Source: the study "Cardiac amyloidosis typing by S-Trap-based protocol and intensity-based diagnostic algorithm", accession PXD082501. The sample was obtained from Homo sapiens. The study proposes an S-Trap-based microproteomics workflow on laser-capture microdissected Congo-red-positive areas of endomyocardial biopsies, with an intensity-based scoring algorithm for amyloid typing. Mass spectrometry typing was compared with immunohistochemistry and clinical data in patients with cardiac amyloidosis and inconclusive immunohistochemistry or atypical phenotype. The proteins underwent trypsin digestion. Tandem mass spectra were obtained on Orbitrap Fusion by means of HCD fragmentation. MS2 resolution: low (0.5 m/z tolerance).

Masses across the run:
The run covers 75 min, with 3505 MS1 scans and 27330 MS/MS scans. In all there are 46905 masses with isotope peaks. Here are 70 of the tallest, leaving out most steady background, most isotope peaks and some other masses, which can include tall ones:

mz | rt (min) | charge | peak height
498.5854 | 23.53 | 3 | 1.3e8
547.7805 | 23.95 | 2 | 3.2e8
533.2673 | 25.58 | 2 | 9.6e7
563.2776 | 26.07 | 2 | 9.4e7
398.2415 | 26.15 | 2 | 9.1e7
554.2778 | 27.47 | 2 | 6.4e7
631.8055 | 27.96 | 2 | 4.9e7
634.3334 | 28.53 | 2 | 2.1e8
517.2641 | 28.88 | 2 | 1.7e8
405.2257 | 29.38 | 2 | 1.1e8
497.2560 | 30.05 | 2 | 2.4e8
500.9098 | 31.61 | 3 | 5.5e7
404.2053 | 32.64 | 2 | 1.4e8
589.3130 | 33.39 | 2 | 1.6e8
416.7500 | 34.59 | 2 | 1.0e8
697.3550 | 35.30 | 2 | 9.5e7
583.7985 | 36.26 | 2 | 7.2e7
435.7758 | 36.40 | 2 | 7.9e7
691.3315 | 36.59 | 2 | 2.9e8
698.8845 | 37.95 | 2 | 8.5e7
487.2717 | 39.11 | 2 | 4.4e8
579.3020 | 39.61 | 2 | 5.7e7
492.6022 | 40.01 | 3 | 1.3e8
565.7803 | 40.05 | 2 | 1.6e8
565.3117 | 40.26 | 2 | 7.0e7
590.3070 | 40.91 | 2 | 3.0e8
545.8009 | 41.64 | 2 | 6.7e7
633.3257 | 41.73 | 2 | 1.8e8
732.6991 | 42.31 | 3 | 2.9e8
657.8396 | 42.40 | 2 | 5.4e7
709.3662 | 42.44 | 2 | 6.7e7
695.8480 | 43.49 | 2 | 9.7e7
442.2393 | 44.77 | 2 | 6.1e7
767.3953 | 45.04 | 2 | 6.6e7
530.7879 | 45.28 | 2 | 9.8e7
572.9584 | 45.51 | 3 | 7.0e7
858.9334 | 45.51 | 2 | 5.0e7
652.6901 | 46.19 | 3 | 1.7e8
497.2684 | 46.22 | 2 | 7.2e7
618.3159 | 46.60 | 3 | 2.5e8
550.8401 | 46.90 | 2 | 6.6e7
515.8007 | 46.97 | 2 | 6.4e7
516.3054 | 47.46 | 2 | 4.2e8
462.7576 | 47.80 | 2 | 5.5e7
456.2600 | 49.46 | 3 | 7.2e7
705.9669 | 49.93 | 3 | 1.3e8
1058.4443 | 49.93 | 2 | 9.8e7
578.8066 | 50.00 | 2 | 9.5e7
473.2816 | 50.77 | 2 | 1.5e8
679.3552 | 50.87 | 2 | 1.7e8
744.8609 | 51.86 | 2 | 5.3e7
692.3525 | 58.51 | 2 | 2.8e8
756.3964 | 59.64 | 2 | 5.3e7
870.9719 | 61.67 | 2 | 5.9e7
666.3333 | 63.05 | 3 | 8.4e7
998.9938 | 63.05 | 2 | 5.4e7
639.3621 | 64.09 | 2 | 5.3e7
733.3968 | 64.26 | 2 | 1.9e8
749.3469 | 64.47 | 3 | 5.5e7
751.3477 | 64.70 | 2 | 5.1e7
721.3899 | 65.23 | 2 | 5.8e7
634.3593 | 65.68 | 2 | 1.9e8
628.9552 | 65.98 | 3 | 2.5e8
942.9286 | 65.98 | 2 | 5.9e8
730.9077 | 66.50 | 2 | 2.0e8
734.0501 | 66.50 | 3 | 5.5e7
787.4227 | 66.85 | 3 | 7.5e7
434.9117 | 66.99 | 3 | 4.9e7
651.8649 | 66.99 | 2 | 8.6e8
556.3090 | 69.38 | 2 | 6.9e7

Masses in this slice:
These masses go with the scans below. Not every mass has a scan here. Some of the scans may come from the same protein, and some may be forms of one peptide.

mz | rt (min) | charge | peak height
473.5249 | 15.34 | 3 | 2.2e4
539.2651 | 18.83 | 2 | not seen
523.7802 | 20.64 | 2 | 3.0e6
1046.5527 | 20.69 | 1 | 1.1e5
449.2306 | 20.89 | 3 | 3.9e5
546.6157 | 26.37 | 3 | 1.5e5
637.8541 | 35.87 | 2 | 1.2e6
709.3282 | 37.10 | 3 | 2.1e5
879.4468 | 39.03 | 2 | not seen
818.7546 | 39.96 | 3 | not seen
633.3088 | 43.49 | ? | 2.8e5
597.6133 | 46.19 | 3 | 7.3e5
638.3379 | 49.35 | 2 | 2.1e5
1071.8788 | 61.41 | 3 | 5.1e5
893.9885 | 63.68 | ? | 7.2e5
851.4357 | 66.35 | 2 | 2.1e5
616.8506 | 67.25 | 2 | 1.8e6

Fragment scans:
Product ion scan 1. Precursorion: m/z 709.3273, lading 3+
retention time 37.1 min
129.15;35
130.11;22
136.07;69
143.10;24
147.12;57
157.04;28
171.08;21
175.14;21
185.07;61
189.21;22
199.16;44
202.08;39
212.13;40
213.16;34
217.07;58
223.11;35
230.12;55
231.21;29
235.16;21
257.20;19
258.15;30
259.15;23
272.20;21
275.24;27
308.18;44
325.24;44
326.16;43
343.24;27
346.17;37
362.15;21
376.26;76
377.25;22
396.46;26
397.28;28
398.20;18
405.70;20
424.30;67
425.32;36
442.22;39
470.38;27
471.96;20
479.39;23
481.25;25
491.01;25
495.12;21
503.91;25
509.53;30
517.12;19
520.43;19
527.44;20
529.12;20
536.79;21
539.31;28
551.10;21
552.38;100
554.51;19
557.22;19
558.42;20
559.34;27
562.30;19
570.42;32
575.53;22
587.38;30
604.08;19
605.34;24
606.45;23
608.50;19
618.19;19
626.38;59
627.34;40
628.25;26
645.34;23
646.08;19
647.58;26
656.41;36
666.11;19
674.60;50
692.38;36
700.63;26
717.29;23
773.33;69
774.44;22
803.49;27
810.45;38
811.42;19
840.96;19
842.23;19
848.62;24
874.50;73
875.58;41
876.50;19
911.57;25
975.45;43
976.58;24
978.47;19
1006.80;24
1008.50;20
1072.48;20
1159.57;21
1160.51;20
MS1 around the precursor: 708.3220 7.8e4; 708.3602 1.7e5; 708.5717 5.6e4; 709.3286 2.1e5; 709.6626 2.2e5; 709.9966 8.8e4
Interpreted peaks:
m/z 147.12: y1 +K
m/z 275.24: y2 +Q
m/z 376.26: y3 +T
m/z 539.31: y4 +Y
m/z 626.38: y5 +S
m/z 773.33: y6 +M(+15.99)
m/z 874.50: y7 +T
m/z 975.45: y8 +T
m/z 230.12: b2 +QT
m/z 343.24: b3 +I
m/z 442.22: b4 +V
m/z 605.34: b5 +Y
m/z 692.38: b6 +S
m/z 129.15: y1-18
m/z 257.20: y2-18
m/z 258.15: y2-17
m/z 1072.48: y9-17
m/z 212.13: b2-18
m/z 325.24: b3-18
m/z 424.30: b4-18
m/z 202.08: a2
m/z 136.07: imm Y
m/z 377.25: y3 iso1
m/z 774.44: y6 iso1
m/z 875.58: y7 iso1
m/z 976.58: y8 iso1
Peptide: QTIVYSEESNTTM(+15.99)SYTQK - confident
Protein: Isoform 10 of Sorbin and SH3 domain-containing protein 2 (SORBS2, O94875-10)

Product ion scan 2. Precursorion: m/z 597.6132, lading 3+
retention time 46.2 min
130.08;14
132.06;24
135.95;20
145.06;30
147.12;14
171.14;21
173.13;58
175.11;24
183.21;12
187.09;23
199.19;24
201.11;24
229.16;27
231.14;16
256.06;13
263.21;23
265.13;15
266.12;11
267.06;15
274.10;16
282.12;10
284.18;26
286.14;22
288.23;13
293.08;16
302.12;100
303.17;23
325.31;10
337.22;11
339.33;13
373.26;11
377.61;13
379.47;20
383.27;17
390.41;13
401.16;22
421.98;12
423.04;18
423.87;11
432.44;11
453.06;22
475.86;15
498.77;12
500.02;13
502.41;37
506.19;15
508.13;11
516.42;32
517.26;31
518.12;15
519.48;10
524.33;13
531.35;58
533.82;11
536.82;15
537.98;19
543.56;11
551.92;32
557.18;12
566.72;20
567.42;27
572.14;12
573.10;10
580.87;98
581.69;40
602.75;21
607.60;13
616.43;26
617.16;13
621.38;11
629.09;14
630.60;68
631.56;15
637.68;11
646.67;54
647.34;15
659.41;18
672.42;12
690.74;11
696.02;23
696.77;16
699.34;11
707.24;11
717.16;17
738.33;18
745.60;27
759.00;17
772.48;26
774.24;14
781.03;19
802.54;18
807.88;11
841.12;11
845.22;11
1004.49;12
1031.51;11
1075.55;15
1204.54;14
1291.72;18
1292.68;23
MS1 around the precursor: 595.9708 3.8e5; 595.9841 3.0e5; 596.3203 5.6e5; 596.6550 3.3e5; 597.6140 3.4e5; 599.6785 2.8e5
Interpreted peaks: no assignments
Peptide: unassigned

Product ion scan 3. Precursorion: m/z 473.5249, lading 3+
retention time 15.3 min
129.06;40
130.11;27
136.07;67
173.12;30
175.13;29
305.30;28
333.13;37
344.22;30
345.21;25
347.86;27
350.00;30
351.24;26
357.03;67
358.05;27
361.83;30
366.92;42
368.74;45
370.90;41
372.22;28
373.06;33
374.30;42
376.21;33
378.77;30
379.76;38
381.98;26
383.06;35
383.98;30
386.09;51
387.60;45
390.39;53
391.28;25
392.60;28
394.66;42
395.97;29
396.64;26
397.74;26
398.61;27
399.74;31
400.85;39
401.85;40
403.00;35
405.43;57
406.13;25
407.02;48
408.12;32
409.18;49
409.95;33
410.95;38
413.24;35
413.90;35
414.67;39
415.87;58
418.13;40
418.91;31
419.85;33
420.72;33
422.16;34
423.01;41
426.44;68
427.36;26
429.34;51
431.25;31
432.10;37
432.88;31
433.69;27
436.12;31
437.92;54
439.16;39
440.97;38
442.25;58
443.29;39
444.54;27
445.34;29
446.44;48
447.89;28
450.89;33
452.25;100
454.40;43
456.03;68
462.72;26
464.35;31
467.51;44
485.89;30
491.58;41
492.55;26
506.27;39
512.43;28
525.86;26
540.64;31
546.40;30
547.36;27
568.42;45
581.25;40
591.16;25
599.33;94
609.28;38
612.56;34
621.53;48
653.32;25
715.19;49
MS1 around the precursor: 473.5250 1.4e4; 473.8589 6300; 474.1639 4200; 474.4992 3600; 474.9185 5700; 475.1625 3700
Interpreted peaks: no assignments
Peptide: none found

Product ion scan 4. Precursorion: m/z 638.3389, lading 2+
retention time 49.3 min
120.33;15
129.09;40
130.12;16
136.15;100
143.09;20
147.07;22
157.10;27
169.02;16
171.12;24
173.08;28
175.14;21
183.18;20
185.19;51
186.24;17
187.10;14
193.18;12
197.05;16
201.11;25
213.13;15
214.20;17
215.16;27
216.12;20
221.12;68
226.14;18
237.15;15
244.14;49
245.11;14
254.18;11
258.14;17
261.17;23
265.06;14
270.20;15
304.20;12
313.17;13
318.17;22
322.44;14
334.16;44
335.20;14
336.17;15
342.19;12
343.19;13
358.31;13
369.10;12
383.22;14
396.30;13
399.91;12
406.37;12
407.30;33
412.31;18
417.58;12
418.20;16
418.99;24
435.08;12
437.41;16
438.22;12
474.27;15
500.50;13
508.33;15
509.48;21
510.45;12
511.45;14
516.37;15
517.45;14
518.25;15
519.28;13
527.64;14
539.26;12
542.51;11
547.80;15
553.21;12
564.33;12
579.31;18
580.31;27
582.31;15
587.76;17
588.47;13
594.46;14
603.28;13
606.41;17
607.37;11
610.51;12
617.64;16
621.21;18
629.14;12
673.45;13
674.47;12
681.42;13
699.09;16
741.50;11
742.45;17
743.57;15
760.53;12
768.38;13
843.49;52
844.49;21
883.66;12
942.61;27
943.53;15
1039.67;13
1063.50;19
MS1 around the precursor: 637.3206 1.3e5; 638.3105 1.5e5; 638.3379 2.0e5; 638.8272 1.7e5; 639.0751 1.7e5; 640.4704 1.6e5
Interpreted peaks:
m/z 147.07: y1 +K
m/z 244.14: y2 +P
m/z 407.30: y3 +Y
m/z 508.33: y4 +T
m/z 579.31: y5 +A
m/z 742.45: y6 +Y
m/z 843.49: y7 +T
m/z 942.61: y8 +V
m/z 221.12: b2 +YG
m/z 334.16: b3 +L
m/z 768.38: b7
m/z 129.09: y1-18
m/z 226.14: y2-18
m/z 193.18: a2
m/z 844.49: y7 iso1
m/z 943.53: y8 iso1
Peptide: YGLVTYATYPK - confident
Protein: Complement factor B (CFB, P00751)

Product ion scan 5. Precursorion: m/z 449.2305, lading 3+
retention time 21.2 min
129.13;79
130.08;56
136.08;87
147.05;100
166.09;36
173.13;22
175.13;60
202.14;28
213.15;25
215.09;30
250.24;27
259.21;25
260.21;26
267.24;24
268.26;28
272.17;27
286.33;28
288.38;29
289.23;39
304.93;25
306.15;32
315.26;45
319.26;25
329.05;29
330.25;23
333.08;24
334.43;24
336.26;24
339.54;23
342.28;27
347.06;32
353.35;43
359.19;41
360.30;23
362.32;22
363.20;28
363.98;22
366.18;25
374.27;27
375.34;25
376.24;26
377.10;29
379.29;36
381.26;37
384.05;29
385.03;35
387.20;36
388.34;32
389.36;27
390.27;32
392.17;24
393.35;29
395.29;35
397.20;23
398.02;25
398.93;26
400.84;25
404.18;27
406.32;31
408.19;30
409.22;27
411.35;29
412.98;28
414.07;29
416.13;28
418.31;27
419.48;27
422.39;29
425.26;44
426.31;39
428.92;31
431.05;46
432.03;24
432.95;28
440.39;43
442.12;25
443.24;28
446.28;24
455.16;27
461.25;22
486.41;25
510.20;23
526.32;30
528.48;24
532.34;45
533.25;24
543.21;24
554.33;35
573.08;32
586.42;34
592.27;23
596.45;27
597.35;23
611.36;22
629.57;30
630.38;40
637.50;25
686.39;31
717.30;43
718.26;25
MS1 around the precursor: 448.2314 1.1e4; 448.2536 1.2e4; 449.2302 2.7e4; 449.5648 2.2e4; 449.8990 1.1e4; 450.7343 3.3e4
Interpreted peaks:
m/z 260.21: y2 +LK
m/z 374.27: y3 +N
m/z 461.25: y4 +S
m/z 532.34: y5 +A
m/z 315.26: y6^2 +P
m/z 686.39: y7 +G
m/z 586.42: y11^2
m/z 175.13: b2 +SS
m/z 446.28: b4 +DR
m/z 717.30: b7 +VDG
m/z 359.19: b7^2
m/z 129.13: y1-18
m/z 147.05: y1 or a2
m/z 718.26: b7 iso1
Peptide: SSDRVDGPASNLK - probable
Protein: Collagen alpha-3(VI) chain (COL6A3, P12111)

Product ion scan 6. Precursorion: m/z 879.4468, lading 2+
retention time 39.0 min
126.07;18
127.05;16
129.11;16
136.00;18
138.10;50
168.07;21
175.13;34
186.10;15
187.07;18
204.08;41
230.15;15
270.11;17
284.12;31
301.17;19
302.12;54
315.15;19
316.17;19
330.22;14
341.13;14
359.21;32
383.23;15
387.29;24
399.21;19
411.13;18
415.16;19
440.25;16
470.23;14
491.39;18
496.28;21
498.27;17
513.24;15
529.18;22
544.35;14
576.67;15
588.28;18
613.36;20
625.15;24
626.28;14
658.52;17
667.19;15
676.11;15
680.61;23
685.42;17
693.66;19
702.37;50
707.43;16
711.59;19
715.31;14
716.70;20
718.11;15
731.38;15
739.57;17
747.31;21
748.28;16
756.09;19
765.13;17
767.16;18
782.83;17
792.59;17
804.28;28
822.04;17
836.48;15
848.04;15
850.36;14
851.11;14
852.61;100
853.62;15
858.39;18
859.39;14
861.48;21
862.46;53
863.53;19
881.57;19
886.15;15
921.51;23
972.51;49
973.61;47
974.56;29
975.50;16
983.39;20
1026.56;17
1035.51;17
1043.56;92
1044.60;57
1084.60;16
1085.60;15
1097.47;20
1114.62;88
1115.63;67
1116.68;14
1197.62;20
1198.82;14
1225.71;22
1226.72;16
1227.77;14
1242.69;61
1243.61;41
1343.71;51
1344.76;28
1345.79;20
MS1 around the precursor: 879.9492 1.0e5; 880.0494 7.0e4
Interpreted peaks:
m/z 175.13: y1 +R
m/z 359.21: y3 +AL
m/z 588.28: y5 +ND
m/z 702.37: y6 +N
m/z 858.39: y7 +K(+27.99)
m/z 972.51: y8 +N
m/z 1043.56: y9 +A
m/z 1114.62: y10 +A
m/z 1242.69: y11 +Q
m/z 1343.71: y12 +T
m/z 187.07: b2 +VS
m/z 302.12: b3 +D
m/z 415.16: b4 +L
m/z 715.31: b7 +TQA
m/z 1026.56: y9-17
m/z 284.12: b3-18
m/z 498.27: b5-18
m/z 387.29: a4
m/z 1044.60: y9 iso1
m/z 1115.63: y10 iso1
m/z 1243.61: y11 iso1
m/z 1344.76: y12 iso1
Peptide: VSDLTQAANK(+27.99)NNDALR - probable
Protein: Desmin (DES, P17661)

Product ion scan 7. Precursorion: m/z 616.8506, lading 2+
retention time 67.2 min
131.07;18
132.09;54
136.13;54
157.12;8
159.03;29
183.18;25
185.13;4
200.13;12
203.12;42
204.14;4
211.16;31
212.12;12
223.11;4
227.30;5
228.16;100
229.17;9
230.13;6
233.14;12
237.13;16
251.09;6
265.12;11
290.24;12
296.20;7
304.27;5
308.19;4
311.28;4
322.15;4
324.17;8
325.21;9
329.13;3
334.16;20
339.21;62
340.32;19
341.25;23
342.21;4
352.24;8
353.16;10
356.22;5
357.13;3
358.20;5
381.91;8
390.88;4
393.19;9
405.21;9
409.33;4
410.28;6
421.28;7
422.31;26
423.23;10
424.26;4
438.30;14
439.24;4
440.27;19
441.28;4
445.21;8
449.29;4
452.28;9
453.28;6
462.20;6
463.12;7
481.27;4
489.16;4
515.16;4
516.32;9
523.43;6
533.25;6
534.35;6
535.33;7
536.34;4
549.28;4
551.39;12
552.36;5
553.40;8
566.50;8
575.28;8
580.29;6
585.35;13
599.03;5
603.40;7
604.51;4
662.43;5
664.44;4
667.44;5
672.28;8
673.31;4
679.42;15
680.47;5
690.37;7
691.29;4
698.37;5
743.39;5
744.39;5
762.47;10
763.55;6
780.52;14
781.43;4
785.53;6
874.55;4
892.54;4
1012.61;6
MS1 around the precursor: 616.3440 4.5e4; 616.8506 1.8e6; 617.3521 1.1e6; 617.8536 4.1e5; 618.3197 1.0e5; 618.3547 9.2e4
Interpreted peaks:
m/z 132.09: y1 +L
m/z 203.12: y2 +A
m/z 290.24: y3 +S
m/z 453.28: y4 +Y
m/z 892.54: y8
m/z 228.16: b2 +IN
m/z 341.25: b3 +L
m/z 438.30: b4 +P
m/z 551.39: b5 +I
m/z 679.42: b6 +Q
m/z 780.52: b7 +T
m/z 185.13: y2-18
m/z 664.44: y6-18
m/z 874.55: y8-18
m/z 211.16: b2-17
m/z 324.17: b3-17
m/z 421.28: b4-17
m/z 534.35: b5-17
m/z 662.43: b6-17
m/z 762.47: b7-18
m/z 1012.61: b9-18
m/z 200.13: a2
m/z 410.28: a4
m/z 523.43: a5
m/z 136.13: imm Y
m/z 439.24: b4 iso1
m/z 552.36: b5 iso1
m/z 680.47: b6 iso1
m/z 781.43: b7 iso1
Peptide: INLPIQTYSAL - confident
Protein: Desmin (DES, P17661)

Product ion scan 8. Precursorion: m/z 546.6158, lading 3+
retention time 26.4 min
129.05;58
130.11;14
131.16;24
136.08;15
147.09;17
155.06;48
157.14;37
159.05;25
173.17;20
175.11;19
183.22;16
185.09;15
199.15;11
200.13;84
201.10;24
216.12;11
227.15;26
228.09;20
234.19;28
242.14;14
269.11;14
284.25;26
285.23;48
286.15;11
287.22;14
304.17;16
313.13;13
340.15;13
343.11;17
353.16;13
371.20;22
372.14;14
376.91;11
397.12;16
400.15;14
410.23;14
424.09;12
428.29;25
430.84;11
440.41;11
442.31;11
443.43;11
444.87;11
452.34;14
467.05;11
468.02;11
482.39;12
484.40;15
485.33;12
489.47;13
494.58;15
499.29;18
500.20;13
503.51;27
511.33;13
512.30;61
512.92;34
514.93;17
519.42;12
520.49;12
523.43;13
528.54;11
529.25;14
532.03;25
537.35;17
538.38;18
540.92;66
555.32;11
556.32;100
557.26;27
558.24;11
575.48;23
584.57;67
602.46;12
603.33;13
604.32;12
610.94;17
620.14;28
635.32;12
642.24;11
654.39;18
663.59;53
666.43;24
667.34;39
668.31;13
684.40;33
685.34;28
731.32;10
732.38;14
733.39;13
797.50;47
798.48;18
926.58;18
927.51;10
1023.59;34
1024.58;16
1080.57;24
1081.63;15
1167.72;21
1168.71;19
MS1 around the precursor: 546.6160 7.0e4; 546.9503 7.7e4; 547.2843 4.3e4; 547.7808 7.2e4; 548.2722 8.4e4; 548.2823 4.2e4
Interpreted peaks:
m/z 147.09: y1 +K
m/z 234.19: y2 +S
m/z 371.20: y3 +H
m/z 428.29: y4 +G
m/z 499.29: y5 +A
m/z 556.32: y6 +G
m/z 684.40: y7 +Q
m/z 797.50: y8 +L
m/z 926.58: y9 +E
m/z 1023.59: y10 +P
m/z 512.30: y10^2
m/z 1080.57: y11 +G
m/z 584.57: y12^2 +S
m/z 620.14: y13^2 +A
m/z 663.59: y14^2 +S
m/z 129.05: b2 +AG
m/z 200.13: b3 +A
m/z 313.13: b4 +I
m/z 157.14: b4^2
m/z 410.23: y4-18
m/z 667.34: y7-17
m/z 285.23: a4
m/z 557.26: y6 iso1
m/z 668.31: y7-17 iso1
m/z 798.48: y8 iso1
m/z 927.51: y9 iso1
m/z 1024.58: y10 iso1
m/z 1081.63: y11 iso1
Peptide: AGAISASGPELQGAGHSK - confident
Protein: Neuroblast differentiation-associated protein AHNAK (AHNAK, Q09666)

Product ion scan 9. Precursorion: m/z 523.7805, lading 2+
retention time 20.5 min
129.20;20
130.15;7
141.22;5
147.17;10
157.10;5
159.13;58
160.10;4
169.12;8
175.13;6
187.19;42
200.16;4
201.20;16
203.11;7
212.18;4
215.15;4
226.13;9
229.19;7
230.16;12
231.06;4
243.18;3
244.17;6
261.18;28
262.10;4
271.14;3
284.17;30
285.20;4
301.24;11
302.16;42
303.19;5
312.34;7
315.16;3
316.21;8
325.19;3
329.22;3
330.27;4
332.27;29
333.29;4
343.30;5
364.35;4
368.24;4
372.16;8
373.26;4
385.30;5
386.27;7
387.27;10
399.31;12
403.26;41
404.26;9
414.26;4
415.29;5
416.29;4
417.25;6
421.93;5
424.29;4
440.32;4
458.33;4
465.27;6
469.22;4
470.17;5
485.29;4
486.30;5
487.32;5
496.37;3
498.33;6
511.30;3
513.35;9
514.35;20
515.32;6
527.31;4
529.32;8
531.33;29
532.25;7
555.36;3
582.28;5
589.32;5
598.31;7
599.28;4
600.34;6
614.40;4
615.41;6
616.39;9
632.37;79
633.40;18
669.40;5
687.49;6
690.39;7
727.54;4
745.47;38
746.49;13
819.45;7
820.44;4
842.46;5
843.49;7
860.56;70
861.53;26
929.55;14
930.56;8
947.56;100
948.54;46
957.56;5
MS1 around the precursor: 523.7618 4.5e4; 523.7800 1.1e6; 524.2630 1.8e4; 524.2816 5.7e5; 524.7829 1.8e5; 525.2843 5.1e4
Against scan 6, the neutral mass is about 711.33 Da lighter. The peaks in common include scan 6's b2, b3 and b4. Moved by the same mass: scan 6's y7 to 147.17 (y1 here), y8 to 261.18 (y2 here), y9 to 332.27 (y3 here), y10 to 403.26 (y4 here), y11 to 531.33 (y5 here).
Interpreted peaks:
m/z 147.17: y1 +K
m/z 261.18: y2 +N
m/z 332.27: y3 +A
m/z 403.26: y4 +A
m/z 531.33: y5 +Q
m/z 632.37: y6 +T
m/z 745.47: y7 +L
m/z 860.56: y8 +D
m/z 947.56: y9 +S
m/z 187.19: b2 +VS
m/z 302.16: b3 +D
m/z 415.29: b4 +L
m/z 129.20: y1-18
m/z 243.18: y2-18
m/z 244.17: y2-17
m/z 385.30: y4-18
m/z 386.27: y4-17
m/z 513.35: y5-18
m/z 514.35: y5-17
m/z 614.40: y6-18
m/z 615.41: y6-17
m/z 727.54: y7-18
m/z 842.46: y8-18
m/z 843.49: y8-17
m/z 929.55: y9-18
m/z 169.12: b2-18
m/z 284.17: b3-18
m/z 498.33: b5-18
m/z 159.13: a2
m/z 387.27: a4
m/z 616.39: a6
m/z 404.26: y4 iso1
m/z 515.32: y5-17 iso1
m/z 532.25: y5 iso1
m/z 633.40: y6 iso1
m/z 746.49: y7 iso1
m/z 861.53: y8 iso1
m/z 930.56: y9-18 iso1
m/z 948.54: y9 iso1
Peptide: VSDLTQAANK - confident
Protein: Desmin (DES, P17661)

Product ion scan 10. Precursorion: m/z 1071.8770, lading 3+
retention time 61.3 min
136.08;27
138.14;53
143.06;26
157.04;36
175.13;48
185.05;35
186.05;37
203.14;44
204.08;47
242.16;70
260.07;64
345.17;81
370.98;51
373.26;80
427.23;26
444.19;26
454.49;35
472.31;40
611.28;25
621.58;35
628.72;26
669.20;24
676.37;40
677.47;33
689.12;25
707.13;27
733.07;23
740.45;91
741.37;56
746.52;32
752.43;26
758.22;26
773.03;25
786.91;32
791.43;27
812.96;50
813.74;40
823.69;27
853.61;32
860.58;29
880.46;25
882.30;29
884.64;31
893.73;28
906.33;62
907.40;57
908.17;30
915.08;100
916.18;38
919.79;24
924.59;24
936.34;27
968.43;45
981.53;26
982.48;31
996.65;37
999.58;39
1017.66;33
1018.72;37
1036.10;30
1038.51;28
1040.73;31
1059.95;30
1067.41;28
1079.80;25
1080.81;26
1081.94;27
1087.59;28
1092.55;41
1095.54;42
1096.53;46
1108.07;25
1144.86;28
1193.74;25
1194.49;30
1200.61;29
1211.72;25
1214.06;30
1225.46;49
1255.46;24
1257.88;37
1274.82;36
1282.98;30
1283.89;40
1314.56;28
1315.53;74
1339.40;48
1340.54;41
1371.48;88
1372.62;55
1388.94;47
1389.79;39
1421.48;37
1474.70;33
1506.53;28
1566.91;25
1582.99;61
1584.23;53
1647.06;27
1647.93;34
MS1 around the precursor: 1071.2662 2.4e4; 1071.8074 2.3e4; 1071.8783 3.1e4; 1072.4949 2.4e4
Interpreted peaks:
m/z 175.13: y1 +R
m/z 740.45: y6
m/z 853.61: y7 +L
m/z 427.23: y7^2
m/z 924.59: y8 +A
m/z 1087.59: y9 +Y
m/z 733.07: y19^3
m/z 752.43: y20^3 +G
m/z 1214.06: y22^2 +GD
m/z 1314.56: y24^2 +DS
m/z 1371.48: y25^2 +L
m/z 203.14: b2 +TT
m/z 260.07: b3 +G
m/z 373.26: b4 +I
m/z 472.31: b5 +V
m/z 1566.91: b16
m/z 242.16: b3-18
m/z 136.08: imm Y
m/z 741.37: y6 iso1
Peptide: TTGIVLDSGDGVTHNVPIYEGYALPHAIM(+15.99)R with an M+1 precursor - probable
Protein: Actin, alpha cardiac muscle 1 (ACTC1, P68032) (or a close relative)

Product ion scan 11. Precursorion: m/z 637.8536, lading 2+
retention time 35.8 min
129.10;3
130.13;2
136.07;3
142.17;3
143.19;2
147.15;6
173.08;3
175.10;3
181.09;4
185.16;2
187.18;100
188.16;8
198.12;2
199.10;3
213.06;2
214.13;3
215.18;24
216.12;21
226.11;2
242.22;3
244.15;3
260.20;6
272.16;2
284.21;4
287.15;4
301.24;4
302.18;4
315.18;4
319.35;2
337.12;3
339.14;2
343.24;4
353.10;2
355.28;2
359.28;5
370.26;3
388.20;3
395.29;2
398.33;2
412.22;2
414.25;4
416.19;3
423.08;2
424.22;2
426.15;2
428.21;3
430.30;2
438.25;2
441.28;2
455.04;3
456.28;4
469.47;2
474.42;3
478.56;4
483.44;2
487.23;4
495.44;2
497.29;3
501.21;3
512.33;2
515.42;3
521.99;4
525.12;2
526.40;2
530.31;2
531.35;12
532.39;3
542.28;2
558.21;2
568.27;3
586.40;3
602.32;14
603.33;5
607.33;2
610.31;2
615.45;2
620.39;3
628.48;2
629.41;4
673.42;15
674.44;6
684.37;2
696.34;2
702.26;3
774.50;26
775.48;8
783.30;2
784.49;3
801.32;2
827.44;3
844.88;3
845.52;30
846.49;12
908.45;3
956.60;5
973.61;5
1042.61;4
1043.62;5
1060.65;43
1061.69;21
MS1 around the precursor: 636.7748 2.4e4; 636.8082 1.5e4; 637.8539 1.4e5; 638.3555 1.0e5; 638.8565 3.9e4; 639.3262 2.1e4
Interpreted peaks:
m/z 147.15: y1 +K
m/z 260.20: y2 +I
m/z 474.42: y4 +IT
m/z 774.50: y7 +KGD
m/z 602.32: y12^2
m/z 187.18: b2 +AD
m/z 244.15: b3 +G
m/z 414.25: b5 +VA
m/z 501.21: b6 +S
m/z 801.32: b9 +KGD
m/z 129.10: y1-18
m/z 242.22: y2-18
m/z 226.11: b3-18
m/z 775.48: y7 iso1
Peptide: ADGVASKGDITIK - likely; alternatively ADGVSAKGDITIK - unlikely
Protein: Leucine-rich repeat transmembrane protein CCDC168 (CCDC168, Q8NDH2), if the peptide is right

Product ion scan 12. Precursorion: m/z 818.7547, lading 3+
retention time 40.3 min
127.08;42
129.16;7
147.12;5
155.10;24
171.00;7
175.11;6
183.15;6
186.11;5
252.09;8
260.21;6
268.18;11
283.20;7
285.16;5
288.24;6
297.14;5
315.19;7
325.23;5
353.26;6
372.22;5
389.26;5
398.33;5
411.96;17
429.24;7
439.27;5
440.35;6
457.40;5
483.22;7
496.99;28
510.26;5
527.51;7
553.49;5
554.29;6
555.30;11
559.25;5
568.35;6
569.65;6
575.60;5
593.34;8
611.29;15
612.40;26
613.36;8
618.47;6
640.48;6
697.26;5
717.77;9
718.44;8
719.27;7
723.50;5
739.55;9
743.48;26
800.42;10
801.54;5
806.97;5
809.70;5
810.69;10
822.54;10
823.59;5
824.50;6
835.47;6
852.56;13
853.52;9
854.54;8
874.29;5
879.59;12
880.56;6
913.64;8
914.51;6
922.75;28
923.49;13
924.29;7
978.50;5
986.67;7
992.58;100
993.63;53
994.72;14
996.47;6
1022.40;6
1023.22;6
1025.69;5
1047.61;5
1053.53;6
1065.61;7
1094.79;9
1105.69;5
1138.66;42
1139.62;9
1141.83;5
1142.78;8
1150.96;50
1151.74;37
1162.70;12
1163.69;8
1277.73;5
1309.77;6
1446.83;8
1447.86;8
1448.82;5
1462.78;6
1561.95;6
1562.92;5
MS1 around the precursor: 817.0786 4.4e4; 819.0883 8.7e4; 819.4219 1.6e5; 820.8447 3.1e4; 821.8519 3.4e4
Interpreted peaks:
m/z 175.11: y1 +R
m/z 288.24: y2 +P(+15.99)
m/z 555.30: y5 +PP(+15.99)G
m/z 612.40: y6 +G
m/z 822.54: y8 +PI
m/z 411.96: y8^2
m/z 879.59: y9 +G
m/z 992.58: y10 +P(+15.99)
m/z 496.99: y10^2
m/z 1105.69: y11 +L
m/z 1162.70: y12 +G
m/z 1446.83: y15 +GLN
m/z 1561.95: y16 +D
m/z 922.75: y19^2 +PGK
m/z 986.67: y21^2 +GA
m/z 1150.96: y25^2
m/z 155.10: b2 +GP
m/z 268.18: b3 +P(+15.99)
m/z 325.23: b4 +G
m/z 483.22: b6 +SA
m/z 611.29: b8 +GA
m/z 1462.78: b17
m/z 593.34: b8-18
m/z 127.08: a2
m/z 613.36: y6 iso1
m/z 823.59: y8 iso1
m/z 880.56: y9 iso1
m/z 993.63: y10 iso1
m/z 1163.69: y12 iso1
m/z 1447.86: y15 iso1
m/z 1562.92: y16 iso1
Peptide: GPP(+15.99)GSAGAPGKDGLNGLP(+15.99)GPIGPP(+15.99)GP(+15.99)R - possible; alternatively GPP(+15.99)GSAGAPGKDGLNGLP(+15.99)GPIGP(+15.99)P(+15.99)GPR - unlikely
Protein: Collagen alpha-1(I) chain (COL1A1, P02452), if the peptide is right

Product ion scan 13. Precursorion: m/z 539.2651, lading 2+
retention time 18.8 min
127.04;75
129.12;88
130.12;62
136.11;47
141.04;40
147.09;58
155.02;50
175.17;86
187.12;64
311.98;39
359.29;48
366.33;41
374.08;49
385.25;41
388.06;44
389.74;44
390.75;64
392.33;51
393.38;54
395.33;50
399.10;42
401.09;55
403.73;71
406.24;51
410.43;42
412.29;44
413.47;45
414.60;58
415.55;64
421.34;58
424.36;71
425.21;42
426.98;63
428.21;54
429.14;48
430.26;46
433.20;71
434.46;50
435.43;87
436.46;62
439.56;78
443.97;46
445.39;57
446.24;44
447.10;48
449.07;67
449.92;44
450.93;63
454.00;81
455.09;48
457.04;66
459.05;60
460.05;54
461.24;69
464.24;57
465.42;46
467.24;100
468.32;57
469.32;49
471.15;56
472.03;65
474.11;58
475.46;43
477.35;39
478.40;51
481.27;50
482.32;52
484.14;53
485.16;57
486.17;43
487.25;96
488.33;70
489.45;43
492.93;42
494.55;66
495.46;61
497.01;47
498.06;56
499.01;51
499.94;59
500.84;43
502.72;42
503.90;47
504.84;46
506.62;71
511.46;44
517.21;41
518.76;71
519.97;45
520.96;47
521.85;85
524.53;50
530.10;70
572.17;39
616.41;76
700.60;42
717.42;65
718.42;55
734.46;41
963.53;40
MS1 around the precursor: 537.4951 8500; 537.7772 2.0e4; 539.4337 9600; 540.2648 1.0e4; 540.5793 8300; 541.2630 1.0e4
Interpreted peaks:
m/z 175.17: y1 +R
m/z 359.29: y3 +LA
m/z 616.41: y5 +QE
m/z 717.42: y6 +T
m/z 187.12: b2 +AD
m/z 530.10: precursor-18^2
Peptide: ADSSTQELAR - probable
Protein: Synaptopodin 2-like protein (SYNPO2L, Q9H987)

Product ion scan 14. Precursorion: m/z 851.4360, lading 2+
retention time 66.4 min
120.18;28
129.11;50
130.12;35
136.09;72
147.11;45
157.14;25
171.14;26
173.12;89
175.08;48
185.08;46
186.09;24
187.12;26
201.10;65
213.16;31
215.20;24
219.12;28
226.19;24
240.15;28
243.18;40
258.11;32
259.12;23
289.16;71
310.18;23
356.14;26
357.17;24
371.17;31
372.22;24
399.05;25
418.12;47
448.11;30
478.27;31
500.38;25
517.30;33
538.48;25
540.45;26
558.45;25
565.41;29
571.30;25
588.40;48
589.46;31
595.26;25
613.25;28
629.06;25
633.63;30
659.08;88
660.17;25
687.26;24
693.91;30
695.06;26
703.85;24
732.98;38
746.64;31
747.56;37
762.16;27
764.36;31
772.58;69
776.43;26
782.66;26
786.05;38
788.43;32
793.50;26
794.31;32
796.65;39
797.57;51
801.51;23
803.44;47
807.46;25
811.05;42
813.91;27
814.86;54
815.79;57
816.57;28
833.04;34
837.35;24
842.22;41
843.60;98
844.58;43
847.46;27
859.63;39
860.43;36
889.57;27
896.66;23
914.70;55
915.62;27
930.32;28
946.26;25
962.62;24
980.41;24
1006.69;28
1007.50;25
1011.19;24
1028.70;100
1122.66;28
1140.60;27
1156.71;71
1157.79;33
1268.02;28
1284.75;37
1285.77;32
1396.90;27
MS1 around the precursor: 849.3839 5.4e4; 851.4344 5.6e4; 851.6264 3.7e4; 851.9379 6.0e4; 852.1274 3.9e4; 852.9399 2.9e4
Interpreted peaks:
m/z 175.08: y1 +R
m/z 517.30: y4 +EVN
m/z 588.40: y5 +A
m/z 772.58: y7 +LA
m/z 843.60: y8 +A
m/z 914.70: y9 +A
m/z 1028.70: y10 +N
m/z 1156.71: y11 +Q
m/z 1284.75: y12 +Q
m/z 418.12: b3 +(+27.99)-FLE
m/z 788.43: b6 +QQN
m/z 859.63: b7 +A
m/z 930.32: b8 +A
m/z 157.14: y1-18
m/z 500.38: y4-17
m/z 571.30: y5-17
m/z 896.66: y9-18
m/z 289.16: y2 or b2
m/z 1396.90: b13-17 or y13-17
m/z 842.22: precursor-18^2
m/z 120.18: imm F
m/z 844.58: y8 iso1
m/z 915.62: y9 iso1
m/z 1157.79: y11 iso1
m/z 1285.77: y12 iso1
Peptide: (+27.99)-FLEQQNAALAAEVNR - likely
Protein: Desmin (DES, P17661), if the peptide is right

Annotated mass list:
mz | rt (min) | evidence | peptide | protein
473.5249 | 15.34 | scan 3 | not assigned | -
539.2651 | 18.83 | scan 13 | ADSSTQELAR | SYNPO2L
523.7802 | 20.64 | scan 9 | VSDLTQAANK | DES
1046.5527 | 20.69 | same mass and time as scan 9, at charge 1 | VSDLTQAANK | DES
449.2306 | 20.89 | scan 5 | SSDRVDGPASNLK | COL6A3
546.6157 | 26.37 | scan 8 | AGAISASGPELQGAGHSK | AHNAK
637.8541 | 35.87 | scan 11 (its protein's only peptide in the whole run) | ADGVASKGDITIK (uncertain) | CCDC168, if the peptide is right (rests on one peptide)
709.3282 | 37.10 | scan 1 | QTIVYSEESNTTM(+15.99)SYTQK | SORBS2
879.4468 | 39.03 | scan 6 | VSDLTQAANK(+27.99)NNDALR | DES
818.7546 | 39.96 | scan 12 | GPP(+15.99)GSAGAPGKDGLNGLP(+15.99)GPIGPP(+15.99)GP(+15.99)R (uncertain) | COL1A1, if the peptide is right
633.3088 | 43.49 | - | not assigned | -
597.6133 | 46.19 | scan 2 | not assigned | -
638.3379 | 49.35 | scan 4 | YGLVTYATYPK | CFB
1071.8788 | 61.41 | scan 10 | TTGIVLDSGDGVTHNVPIYEGYALPHAIM(+15.99)R with an M+1 precursor | ACTC1 (or a close relative)
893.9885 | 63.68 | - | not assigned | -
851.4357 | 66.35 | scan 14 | (+27.99)-FLEQQNAALAAEVNR (uncertain) | DES, if the peptide is right
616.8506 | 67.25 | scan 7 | INLPIQTYSAL | DES

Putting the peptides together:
- Scans 6, 7 and 9: 3 peptides of Desmin (DES, P17661). These scans cover residues 300-315 and 416-426 of its 470 residues. Scan 14 may belong here too.